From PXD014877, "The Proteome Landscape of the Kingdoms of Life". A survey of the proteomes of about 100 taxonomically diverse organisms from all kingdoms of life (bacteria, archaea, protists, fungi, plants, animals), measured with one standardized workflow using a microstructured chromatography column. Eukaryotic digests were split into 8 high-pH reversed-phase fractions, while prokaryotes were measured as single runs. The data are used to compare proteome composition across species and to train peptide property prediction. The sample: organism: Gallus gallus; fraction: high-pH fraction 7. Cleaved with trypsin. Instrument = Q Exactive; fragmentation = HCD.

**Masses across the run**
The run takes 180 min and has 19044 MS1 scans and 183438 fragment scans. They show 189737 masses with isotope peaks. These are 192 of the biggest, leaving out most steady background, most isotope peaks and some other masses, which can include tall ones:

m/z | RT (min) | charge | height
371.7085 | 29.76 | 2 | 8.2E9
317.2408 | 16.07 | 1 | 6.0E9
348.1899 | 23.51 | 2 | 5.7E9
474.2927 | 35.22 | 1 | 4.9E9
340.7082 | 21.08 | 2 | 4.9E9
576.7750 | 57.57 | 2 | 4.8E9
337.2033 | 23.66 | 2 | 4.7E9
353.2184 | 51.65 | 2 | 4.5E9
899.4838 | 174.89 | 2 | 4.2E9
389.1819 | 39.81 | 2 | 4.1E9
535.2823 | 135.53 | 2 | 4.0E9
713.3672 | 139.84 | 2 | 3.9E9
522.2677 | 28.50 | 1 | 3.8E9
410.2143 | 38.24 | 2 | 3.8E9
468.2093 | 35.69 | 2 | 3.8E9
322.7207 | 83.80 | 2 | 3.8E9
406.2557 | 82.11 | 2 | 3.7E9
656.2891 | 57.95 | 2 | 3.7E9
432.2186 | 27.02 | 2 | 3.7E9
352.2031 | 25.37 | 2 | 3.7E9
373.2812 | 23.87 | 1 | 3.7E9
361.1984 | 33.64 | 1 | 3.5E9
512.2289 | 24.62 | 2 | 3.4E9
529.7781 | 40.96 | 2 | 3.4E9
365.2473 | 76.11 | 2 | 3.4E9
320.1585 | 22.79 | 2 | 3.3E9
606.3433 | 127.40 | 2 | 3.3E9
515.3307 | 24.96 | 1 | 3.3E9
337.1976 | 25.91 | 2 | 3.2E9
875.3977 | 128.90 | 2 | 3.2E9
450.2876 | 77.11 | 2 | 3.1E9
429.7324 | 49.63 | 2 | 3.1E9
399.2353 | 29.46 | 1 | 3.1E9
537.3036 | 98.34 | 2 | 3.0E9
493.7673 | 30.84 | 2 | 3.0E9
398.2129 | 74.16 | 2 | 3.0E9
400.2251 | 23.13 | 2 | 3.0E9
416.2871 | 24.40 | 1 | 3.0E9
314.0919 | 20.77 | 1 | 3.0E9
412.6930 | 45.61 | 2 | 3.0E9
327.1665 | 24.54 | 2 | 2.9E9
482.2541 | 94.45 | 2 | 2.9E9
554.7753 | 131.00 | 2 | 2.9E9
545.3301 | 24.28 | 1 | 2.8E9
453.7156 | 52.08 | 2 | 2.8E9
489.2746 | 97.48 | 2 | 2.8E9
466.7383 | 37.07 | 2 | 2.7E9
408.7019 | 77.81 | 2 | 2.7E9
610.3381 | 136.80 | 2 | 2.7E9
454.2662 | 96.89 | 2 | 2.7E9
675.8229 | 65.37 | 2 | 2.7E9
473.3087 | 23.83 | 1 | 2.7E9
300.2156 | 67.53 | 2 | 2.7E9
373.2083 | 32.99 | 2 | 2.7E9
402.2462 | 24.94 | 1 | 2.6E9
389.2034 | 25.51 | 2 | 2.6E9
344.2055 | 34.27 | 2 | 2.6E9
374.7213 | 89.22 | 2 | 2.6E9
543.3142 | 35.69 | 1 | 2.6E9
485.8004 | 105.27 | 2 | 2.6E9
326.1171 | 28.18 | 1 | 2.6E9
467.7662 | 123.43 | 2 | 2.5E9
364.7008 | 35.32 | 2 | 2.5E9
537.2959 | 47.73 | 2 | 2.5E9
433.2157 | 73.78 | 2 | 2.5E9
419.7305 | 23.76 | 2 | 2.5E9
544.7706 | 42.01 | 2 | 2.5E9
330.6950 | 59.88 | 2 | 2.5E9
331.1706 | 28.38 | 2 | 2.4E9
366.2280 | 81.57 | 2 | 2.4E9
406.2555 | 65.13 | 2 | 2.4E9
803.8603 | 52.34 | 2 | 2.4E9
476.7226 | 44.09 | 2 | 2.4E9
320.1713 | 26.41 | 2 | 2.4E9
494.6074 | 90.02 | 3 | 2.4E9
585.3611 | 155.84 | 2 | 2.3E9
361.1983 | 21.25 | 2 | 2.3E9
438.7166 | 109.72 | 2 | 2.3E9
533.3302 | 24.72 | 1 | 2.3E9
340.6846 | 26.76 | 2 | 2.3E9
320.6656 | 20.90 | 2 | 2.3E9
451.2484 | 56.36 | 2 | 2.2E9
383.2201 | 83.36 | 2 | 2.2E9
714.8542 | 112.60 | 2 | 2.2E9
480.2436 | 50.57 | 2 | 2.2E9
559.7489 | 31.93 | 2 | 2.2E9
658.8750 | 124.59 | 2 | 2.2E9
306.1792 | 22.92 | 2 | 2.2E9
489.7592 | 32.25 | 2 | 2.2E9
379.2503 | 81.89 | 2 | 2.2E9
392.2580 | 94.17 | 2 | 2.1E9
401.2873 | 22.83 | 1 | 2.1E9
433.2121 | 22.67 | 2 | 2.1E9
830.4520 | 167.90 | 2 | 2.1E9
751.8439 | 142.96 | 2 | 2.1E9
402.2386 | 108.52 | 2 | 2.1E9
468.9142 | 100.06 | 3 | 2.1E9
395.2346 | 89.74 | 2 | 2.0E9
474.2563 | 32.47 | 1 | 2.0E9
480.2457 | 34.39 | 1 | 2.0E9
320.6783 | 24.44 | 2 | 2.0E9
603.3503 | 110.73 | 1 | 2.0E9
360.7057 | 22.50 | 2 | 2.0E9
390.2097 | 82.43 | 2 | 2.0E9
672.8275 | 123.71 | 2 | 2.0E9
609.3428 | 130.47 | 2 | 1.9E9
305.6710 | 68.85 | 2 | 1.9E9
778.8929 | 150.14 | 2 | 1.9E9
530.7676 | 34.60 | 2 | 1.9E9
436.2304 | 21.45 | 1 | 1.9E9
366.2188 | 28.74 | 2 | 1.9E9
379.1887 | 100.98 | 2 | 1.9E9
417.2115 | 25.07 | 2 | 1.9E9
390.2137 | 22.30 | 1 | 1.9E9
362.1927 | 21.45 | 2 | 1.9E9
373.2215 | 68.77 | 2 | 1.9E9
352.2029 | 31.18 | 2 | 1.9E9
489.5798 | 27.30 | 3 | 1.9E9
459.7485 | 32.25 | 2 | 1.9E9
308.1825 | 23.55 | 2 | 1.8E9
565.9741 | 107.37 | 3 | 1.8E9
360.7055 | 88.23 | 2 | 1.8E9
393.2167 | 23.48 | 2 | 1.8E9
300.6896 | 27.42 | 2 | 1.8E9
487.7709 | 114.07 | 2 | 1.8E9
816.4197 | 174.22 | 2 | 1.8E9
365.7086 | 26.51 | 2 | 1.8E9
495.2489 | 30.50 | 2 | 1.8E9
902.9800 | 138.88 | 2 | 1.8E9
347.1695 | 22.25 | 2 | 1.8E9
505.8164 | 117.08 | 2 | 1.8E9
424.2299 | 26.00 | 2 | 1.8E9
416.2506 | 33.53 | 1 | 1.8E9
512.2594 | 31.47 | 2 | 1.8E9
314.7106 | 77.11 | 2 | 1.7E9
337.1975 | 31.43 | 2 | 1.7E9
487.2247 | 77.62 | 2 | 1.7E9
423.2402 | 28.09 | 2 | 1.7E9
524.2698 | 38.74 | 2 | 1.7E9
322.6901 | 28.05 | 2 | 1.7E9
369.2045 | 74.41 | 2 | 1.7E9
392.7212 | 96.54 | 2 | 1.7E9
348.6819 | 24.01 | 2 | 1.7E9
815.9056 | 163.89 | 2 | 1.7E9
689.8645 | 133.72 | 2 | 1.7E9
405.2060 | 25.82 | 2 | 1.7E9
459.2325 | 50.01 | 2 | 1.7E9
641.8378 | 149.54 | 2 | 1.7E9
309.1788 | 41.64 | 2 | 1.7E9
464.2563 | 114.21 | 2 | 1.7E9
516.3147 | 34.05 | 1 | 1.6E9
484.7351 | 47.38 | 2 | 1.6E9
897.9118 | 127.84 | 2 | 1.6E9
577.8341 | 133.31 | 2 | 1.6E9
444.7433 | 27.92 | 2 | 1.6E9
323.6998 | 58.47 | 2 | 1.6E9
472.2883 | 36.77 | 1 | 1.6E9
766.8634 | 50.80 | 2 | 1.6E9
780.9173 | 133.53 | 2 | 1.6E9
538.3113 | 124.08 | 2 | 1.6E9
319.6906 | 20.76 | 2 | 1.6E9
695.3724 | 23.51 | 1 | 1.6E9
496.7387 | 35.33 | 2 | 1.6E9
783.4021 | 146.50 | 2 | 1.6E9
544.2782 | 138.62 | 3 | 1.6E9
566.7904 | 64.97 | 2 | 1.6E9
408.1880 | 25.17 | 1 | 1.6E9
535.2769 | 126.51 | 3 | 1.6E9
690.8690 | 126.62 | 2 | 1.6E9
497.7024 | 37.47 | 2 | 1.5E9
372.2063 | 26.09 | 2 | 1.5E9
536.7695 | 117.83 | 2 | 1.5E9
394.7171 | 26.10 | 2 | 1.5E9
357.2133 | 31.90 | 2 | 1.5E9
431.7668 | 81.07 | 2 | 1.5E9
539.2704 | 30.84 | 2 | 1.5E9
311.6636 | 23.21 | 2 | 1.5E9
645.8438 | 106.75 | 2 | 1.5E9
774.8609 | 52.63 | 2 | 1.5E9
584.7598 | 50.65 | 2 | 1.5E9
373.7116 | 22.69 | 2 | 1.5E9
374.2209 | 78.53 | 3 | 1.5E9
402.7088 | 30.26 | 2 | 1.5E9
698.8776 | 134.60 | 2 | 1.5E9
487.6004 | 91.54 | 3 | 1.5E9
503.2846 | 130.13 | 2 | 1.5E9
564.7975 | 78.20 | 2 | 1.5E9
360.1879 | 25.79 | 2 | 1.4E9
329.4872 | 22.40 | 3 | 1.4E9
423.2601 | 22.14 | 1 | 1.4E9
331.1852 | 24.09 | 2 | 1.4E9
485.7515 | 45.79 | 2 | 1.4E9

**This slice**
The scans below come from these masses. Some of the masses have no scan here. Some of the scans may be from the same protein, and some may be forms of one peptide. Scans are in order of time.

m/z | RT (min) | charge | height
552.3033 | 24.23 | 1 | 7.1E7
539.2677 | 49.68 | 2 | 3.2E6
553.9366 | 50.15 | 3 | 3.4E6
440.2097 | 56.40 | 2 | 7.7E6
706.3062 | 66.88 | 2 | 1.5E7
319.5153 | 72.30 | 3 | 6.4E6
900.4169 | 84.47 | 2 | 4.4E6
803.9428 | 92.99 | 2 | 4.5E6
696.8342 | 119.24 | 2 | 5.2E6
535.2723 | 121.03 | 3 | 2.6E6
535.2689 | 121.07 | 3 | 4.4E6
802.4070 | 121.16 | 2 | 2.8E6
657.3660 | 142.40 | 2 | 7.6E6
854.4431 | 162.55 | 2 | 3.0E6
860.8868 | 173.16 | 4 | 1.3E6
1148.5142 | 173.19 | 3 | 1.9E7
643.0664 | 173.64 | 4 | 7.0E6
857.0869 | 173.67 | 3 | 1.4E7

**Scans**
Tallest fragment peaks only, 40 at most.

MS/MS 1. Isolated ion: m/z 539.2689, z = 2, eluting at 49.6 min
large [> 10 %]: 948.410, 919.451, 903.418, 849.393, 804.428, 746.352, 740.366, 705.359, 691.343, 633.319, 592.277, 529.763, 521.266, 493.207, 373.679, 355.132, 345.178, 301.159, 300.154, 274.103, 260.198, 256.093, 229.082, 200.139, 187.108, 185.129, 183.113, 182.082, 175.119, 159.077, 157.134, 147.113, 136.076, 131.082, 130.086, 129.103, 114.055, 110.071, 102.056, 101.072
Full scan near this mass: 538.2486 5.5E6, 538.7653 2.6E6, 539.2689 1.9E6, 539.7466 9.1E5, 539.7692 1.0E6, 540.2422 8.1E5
Identified fragments: 102.056 is immonium E; 129.103 is y1-H2O; 130.086 is y1-NH3; 131.082 is a2; 147.113 is y1; 159.077 is b2; 187.108 is y2-NH3; 256.093 is b3-H2O; 274.103 is b3; 493.207 is y4; 592.277 is y5; 705.359 is y6; 804.428 is y7; 919.451 is y8
First choice: ASDVIVC[+57.0215]EGK (good, 90%)
From: Phosphatidylinositol transfer protein membrane associated 1 (PITPNM1, A0A8V0ZNA7)

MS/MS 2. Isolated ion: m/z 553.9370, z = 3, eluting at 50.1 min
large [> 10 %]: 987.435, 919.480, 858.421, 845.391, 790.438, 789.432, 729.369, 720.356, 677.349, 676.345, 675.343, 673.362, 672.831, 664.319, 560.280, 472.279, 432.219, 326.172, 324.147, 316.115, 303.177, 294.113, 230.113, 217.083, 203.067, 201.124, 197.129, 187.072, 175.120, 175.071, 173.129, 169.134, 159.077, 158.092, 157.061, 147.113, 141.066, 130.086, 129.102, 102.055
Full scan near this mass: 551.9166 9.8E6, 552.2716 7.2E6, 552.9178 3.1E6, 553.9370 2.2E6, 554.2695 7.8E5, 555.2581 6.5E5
Identified fragments: 102.055 is immonium E; 158.092 is y1-NH3; 175.071 is a2; 175.120 is y1; 203.067 is b2; 303.177 is y2; 432.219 is y3; 560.280 is y4; 664.319 is y10-NH3(2+); 672.831 is y10(2+); 673.362 is y5; 720.356 is y11-H2O(2+); 729.369 is y11(2+); 987.435 is b8
First choice: SDLQREEELQEQR (firm, 99%)
From: A-kinase anchor protein 2 C-terminal domain-containing protein (A0A8V1AGK4)

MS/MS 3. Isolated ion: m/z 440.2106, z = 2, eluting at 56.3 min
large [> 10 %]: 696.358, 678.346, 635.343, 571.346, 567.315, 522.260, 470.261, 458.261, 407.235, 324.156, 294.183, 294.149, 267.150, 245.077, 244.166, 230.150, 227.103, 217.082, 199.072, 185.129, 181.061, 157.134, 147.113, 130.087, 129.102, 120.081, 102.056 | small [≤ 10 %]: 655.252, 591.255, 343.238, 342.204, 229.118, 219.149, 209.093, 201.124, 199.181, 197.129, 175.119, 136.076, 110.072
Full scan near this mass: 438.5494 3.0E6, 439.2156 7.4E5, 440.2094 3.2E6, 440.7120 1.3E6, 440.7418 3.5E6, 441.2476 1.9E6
Identified fragments: no assignments
First choice: unknown

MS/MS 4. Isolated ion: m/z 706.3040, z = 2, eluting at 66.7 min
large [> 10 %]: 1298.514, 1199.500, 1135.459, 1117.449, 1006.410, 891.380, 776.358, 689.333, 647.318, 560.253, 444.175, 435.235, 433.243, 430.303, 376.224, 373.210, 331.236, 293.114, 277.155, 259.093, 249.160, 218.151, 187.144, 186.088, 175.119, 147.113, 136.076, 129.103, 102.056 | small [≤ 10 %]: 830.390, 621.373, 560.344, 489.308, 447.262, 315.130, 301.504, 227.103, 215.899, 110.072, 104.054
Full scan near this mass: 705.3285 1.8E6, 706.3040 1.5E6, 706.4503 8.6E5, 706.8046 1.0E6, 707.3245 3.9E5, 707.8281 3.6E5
Identified fragments: 102.056 is immonium E; 136.076 is immonium Y; 175.119 is y1; 227.103 is EP internal; 249.160 is a2; 277.155 is b2; 293.114 is YE internal; 435.235 is y3; 647.318 is y5; 776.358 is y6; 891.380 is y7; 1006.410 is y8; 1117.449 is y9-H2O; 1135.459 is y9; 1298.514 is y10
First choice: LYEDDEPDPYR (firm, 99%)
From: A-kinase anchor protein 2 C-terminal domain-containing protein (A0A8V1AGK4)

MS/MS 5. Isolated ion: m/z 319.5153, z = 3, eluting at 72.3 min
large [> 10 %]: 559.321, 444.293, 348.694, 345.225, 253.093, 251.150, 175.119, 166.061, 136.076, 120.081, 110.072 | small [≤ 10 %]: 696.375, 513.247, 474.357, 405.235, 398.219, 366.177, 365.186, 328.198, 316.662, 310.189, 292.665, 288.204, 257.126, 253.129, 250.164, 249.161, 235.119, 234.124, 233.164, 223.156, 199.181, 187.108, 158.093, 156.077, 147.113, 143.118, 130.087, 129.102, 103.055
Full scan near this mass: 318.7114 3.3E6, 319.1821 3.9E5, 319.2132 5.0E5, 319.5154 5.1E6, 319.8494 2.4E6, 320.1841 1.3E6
Identified fragments: 110.072 is immonium H; 120.081 is immonium F; 158.093 is y1-NH3; 175.119 is y1; 223.156 is IH-CO internal; 233.164 is a2; 251.150 is IH internal; 253.093 is HD internal; 257.126 is b4(2+); 288.204 is y2; 328.198 is y3-NH3; 345.225 is y3; 348.694 is y6(2+); 366.177 is IHD internal; 398.219 is b3; 405.235 is y7(2+); 444.293 is y4; 513.247 is b4; 559.321 is y5; 696.375 is y6
First choice: FIHDVGLR (firm, 99%)
From: Phosphatidylinositol transfer protein membrane associated 1 (PITPNM1, A0A8V0ZNA7)

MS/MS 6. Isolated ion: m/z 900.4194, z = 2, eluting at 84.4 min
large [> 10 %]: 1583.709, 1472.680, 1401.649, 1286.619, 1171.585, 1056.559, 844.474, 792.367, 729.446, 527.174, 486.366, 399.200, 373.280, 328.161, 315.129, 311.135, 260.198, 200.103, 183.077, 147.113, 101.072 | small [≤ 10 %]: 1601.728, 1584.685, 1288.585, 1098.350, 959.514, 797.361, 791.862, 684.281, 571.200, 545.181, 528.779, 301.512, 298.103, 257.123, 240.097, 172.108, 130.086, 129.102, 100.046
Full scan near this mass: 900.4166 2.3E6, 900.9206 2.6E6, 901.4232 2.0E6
Identified fragments: 101.072 is immonium Q; 129.102 is y1-H2O; 130.086 is y1-NH3; 147.113 is y1; 172.108 is a2; 183.077 is b2-NH3; 200.103 is b2; 257.123 is QQ internal; 260.198 is y2; 311.135 is b3-NH3; 315.129 is QAD internal; 328.161 is b3; 373.280 is y3; 399.200 is b4; 486.366 is y4; 528.779 is y9(2+); 571.200 is PDDNE internal; 684.281 is PDDNEI internal; 729.446 is y6; 791.862 is y14-H2O(2+); 792.367 is y14-NH3(2+); 844.474 is y7; 959.514 is y8; 1056.559 is y9; 1171.585 is y10; 1286.619 is y11; 1401.649 is y12; 1472.680 is y13; 1583.709 is y14-NH3
First choice: AQQADDDPDDNEIIIK (firm, 99%)
From: Nucleolar protein interacting with the FHA domain of MKI67 (NIFK, A0A8V0ZK86)

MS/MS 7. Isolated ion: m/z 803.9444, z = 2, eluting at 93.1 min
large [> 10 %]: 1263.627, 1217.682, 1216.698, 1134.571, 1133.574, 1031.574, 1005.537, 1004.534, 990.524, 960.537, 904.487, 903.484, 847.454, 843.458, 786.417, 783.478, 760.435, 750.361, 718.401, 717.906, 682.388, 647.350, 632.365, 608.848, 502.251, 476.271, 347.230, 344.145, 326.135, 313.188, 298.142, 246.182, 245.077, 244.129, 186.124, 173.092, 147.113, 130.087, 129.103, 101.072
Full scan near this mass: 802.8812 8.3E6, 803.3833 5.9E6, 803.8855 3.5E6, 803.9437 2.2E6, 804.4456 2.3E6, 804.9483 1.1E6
Identified fragments: 173.092 is b2; 476.271 is b4; 632.365 is b5; 647.350 is y7; 717.906 is y14(2+); 718.401 is y14(2+) iso1; 760.435 is b7; 843.458 is b8-H2O; 847.454 is y9; 904.487 is y10; 960.537 is b9; 1031.574 is b10; 1217.682 is b12
First choice: ATRFRAGTVASVASGR (firm, 99%)
From: Uncharacterized protein (A0A3B6NQA5, Triticum aestivum)

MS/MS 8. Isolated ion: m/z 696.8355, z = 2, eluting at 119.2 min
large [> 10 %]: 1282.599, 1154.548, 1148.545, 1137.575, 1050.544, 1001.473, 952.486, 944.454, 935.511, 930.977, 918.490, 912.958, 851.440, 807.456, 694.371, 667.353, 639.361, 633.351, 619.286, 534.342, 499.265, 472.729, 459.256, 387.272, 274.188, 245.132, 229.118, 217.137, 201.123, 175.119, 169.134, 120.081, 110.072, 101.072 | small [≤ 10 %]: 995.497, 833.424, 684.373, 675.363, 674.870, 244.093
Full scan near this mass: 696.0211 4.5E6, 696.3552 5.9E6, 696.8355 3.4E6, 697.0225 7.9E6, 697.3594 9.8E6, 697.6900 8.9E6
Identified fragments: 120.081 is immonium F; 217.137 is a2; 245.132 is b2; 459.256 is y5; 472.729 is y9(2+); 619.286 is y6; 944.454 is y9; 1001.473 is y10; 1148.545 is y11
First choice: IMFGPDIC[+57.0215]GPGTK (good, 90%)
From: Calreticulin (Q6EE32)

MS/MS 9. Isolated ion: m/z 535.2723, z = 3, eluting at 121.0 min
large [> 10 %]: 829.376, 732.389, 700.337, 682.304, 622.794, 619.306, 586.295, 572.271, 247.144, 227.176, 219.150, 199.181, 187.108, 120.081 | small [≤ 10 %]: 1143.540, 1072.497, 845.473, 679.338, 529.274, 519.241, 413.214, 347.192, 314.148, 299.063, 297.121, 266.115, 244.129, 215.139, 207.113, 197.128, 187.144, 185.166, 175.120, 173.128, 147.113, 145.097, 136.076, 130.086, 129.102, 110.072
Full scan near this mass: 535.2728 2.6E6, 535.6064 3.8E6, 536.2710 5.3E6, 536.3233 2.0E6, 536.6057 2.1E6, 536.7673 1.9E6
Identified fragments: 120.081 is immonium F; 129.102 is y1-H2O; 130.086 is y1-NH3; 136.076 is immonium Y; 147.113 is y1; 187.144 is LT-CO internal; 197.128 is LT-H2O internal; 215.139 is LT internal; 219.150 is a2; 244.129 is GK[+58.0055] internal; 247.144 is b2; 347.192 is y3; 519.241 is y5; 529.274 is precursor-H2O(3+); 572.271 is y10(2+); 622.794 is y11(2+); 679.338 is y12(2+); 682.304 is y6; 829.376 is y7; 1072.497 is y9; 1143.540 is y10
First choice: FVLTAGK[+58.0055]FYGDAEK (fair, 75%)
From: Calreticulin (Q6EE32), if the peptide is right

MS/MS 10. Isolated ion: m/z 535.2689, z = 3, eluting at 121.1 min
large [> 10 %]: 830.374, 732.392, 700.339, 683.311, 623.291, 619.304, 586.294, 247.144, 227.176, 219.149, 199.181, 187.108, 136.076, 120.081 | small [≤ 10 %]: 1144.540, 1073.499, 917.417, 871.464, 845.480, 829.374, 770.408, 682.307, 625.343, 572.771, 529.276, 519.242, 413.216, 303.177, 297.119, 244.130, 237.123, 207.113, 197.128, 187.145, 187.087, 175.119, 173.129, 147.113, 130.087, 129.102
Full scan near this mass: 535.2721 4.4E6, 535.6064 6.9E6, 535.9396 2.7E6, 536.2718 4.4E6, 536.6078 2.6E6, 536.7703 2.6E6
Identified fragments: 120.081 is immonium F; 129.102 is y1-H2O; 130.087 is y1-NH3; 136.076 is immonium Y; 147.113 is y1; 219.149 is a2; 244.130 is GK[+58.0055] internal; 247.144 is b2; 519.242 is y5; 682.307 is y6; 829.374 is y7
First choice: FVLTAGK[+58.0055]FYGDAEK (speculative, 35%)
From: Calreticulin (Q6EE32), if the peptide is right

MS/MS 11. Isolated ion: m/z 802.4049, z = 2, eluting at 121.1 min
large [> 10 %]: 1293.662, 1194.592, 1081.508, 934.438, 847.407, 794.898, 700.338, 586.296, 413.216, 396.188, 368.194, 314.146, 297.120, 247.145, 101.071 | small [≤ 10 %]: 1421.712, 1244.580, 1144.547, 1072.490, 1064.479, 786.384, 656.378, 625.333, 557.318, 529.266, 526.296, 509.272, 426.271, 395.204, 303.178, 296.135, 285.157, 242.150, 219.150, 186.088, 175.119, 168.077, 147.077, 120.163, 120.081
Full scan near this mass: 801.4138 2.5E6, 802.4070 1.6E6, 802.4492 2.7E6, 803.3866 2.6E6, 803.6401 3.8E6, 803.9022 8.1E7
Identified fragments: 120.081 is immonium F; 219.150 is a2; 247.145 is b2; 1072.490 is y9; 1244.580 is y11
First choice: FVLTAGK[+58.0055]FYGDAEK (speculative, 30%)
From: Calreticulin (Q6EE32), if the peptide is right

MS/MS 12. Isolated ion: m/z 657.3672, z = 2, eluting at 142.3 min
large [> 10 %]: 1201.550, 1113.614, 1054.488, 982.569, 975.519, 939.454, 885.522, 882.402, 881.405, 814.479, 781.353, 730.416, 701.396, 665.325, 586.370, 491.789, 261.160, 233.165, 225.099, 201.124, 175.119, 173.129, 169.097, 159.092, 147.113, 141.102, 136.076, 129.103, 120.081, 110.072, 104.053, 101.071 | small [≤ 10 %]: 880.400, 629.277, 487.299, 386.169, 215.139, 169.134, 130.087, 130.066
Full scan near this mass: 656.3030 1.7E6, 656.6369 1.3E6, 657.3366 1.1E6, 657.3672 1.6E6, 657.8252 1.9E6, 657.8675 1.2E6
Identified fragments: 101.071 is immonium Q; 104.053 is immonium M; 173.129 is a2; 175.119 is y1; 201.124 is b2; 487.299 is y4; 491.789 is y9(2+); 586.370 is y5; 701.396 is y6; 814.479 is y7; 885.522 is y8; 982.569 is y9; 1113.614 is y10
First choice: TVMPALDVAQLR (firm, 99%)
From: Phosphatidylinositol transfer protein membrane associated 1 (PITPNM1, A0A8V0ZNA7)

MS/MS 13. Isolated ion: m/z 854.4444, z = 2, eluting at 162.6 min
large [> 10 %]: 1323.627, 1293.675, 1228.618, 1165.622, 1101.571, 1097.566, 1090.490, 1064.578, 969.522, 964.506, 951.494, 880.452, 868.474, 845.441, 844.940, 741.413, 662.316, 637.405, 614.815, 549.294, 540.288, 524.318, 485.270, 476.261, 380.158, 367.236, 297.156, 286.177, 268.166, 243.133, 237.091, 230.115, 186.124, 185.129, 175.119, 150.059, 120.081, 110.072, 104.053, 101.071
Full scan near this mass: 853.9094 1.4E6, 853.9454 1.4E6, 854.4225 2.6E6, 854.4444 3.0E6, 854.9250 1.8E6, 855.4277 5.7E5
Identified fragments: 101.071 is a1; 120.081 is immonium F; 175.119 is y1; 268.166 is TLA-H2O internal; 286.177 is TLA internal; 844.940 is precursor-H2O(2+); 845.441 is precursor-H2O(2+) iso1; 880.452 is y8; 951.494 is y9; 1064.578 is y10; 1165.622 is y11; 1293.675 is y12
First choice: QADVQTLAATFDAVTR picked at isotope +1 (good, 90%)
From: Phosphatidylinositol transfer protein membrane associated 1 (PITPNM1, A0A8V0ZNA7)

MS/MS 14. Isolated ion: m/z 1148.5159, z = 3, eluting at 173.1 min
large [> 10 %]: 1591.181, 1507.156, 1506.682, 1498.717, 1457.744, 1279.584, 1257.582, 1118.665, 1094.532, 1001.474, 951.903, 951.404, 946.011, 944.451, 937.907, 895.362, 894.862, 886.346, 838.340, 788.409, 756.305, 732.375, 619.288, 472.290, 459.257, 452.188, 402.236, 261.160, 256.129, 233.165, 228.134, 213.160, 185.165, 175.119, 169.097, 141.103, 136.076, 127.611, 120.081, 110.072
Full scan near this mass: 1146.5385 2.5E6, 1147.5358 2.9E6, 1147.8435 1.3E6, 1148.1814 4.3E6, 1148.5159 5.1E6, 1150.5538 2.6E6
Identified fragments: 110.072 is immonium H; 120.081 is immonium F; 136.076 is immonium Y; 141.103 is PA-CO internal; 169.097 is PA internal; 228.134 is LN internal; 233.165 is a2; 256.129 is PAS internal; 261.160 is b2; 402.236 is y4; 459.257 is y5; 619.288 is y6; 732.375 is y7; 944.451 is y9; 1001.474 is y10; 1279.584 is y12
First choice: LFPASLNQEDMHGDSEYNIMFGPDIC[+57.0215]GPGTK picked at isotope +3 (tentative, 60%) / LFPASLN[+0.9840]QEDMHGDSEYNIMFGPDIC[+57.0215]GPGTK picked at isotope +2 (speculative, 15%) / LFPASLNQEDMHGDSEYN[+0.9840]IMFGPDIC[+57.0215]GPGTK picked at isotope +2 (speculative, 10%)
A deamidated peptide is hard to tell from a heavier isotope of the unmodified one.
From: Calreticulin (Q6EE32)

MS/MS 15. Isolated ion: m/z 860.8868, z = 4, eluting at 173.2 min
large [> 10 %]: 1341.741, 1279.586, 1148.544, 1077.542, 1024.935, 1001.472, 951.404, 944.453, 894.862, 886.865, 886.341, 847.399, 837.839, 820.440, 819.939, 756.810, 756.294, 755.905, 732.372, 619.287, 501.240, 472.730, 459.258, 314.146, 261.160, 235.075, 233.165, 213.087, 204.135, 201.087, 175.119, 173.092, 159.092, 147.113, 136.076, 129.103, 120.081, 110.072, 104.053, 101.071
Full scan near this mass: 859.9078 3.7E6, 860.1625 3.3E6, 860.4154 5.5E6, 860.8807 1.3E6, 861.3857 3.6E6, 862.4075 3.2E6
Relative to scan 8, the neutral mass is about 2047.86 Da heavier. Recurring here: scan 8's y5, y6, y9, y9(2+), y10 and y11.
Identified fragments: 101.071 is immonium Q; 104.053 is immonium M; 110.072 is immonium H; 120.081 is immonium F; 129.103 is y1-H2O; 136.076 is immonium Y; 147.113 is y1; 213.087 is PD internal; 233.165 is a2; 261.160 is b2; 459.258 is y5; 472.730 is y9(2+); 501.240 is y10(2+); 619.287 is y6; 732.372 is y7; 847.399 is y8; 944.453 is y9; 1001.472 is y10; 1024.935 is b18(2+); 1148.544 is y11; 1279.586 is y12
First choice: LFPASLNQEDMHGDSEYNIMFGPDIC[+57.0215]GPGTK (good, 90%)
From: Calreticulin (Q6EE32)

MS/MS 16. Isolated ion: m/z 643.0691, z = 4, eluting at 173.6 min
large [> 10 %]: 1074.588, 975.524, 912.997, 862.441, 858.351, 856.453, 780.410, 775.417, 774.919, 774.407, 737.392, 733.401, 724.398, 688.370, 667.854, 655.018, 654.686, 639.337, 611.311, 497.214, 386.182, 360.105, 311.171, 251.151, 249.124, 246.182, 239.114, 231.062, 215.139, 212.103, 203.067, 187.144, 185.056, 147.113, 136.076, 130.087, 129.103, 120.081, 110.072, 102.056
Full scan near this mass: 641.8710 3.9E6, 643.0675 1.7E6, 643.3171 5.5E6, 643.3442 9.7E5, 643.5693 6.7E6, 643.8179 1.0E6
Identified fragments: 102.056 is immonium E; 110.072 is immonium H; 120.081 is immonium F; 129.103 is y1-H2O; 130.087 is y1-NH3; 136.076 is immonium Y; 147.113 is y1; 187.144 is TL-CO internal; 203.067 is a2; 215.139 is TL internal; 231.062 is b2; 239.114 is TH internal; 246.182 is y2; 249.124 is FT internal; 251.151 is HL internal; 311.171 is y5-H2O(2+); 360.105 is b3; 386.182 is FTH internal; 611.311 is y10(2+); 639.337 is y5; 654.686 is y16(3+); 655.018 is y16(3+) iso1; 667.854 is y11(2+); 688.370 is y17(3+); 724.398 is y12(2+); 737.392 is y18(3+); 774.919 is y13(2+); 775.417 is y13(2+) iso1; 780.410 is y19(3+); 856.453 is y14(2+); 912.997 is y15(2+)
First choice: DDEFTHLYTLIVRPDN[+0.9840]TYEVK (good, 95%)
From: Calreticulin (Q6EE32)

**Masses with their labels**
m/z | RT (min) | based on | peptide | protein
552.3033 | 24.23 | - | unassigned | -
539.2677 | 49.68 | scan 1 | ASDVIVC[+57.0215]EGK | PITPNM1
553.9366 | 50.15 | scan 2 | SDLQREEELQEQR | A-kinase anchor protein 2 C-terminal domain-containing protein (A0A8V1AGK4)
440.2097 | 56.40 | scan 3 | unassigned | -
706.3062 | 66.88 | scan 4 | LYEDDEPDPYR | A-kinase anchor protein 2 C-terminal domain-containing protein (A0A8V1AGK4)
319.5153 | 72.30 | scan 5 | FIHDVGLR | PITPNM1
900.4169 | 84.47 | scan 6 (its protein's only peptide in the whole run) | AQQADDDPDDNEIIIK | NIFK (rests on one peptide)
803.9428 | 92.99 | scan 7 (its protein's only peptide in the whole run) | ATRFRAGTVASVASGR | Uncharacterized protein (A0A3B6NQA5) (rests on one peptide)
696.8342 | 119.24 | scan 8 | IMFGPDIC[+57.0215]GPGTK | Calreticulin (Q6EE32)
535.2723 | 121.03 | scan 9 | FVLTAGK[+58.0055]FYGDAEK (uncertain) | Calreticulin (Q6EE32), if the peptide is right
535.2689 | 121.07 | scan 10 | FVLTAGK[+58.0055]FYGDAEK (only a guess) | Calreticulin (Q6EE32), if the peptide is right
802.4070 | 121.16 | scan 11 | FVLTAGK[+58.0055]FYGDAEK (only a guess) | Calreticulin (Q6EE32), if the peptide is right
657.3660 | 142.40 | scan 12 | TVMPALDVAQLR | PITPNM1
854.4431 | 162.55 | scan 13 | QADVQTLAATFDAVTR picked at isotope +1 | PITPNM1
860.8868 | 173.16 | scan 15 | LFPASLNQEDMHGDSEYNIMFGPDIC[+57.0215]GPGTK | Calreticulin (Q6EE32)
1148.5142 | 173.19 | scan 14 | LFPASLNQEDMHGDSEYNIMFGPDIC[+57.0215]GPGTK picked at isotope +3 (uncertain) | Calreticulin (Q6EE32)
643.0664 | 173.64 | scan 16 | DDEFTHLYTLIVRPDN[+0.9840]TYEVK | Calreticulin (Q6EE32)
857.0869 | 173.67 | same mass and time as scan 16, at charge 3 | DDEFTHLYTLIVRPDN[+0.9840]TYEVK | Calreticulin (Q6EE32)

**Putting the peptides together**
- Scans 1, 5, 12 and 13: 4 peptides of Phosphatidylinositol transfer protein membrane associated 1 (PITPNM1, A0A8V0ZNA7). These scans cover residues 200-207, 435-450, 676-687 and 885-894 of its 1203 residues.
- Scans 2 and 4: 2 peptides of A-kinase anchor protein 2 C-terminal domain-containing protein (A0A8V1AGK4). These scans cover residues 81-91 and 496-508 of its 654 residues.
- Scans 8, 14, 15 and 16: 3 peptides of Calreticulin (Q6EE32). These scans cover residues 114-144 and 167-187 of its 404 residues. Scans 9, 10 and 11 may belong here too.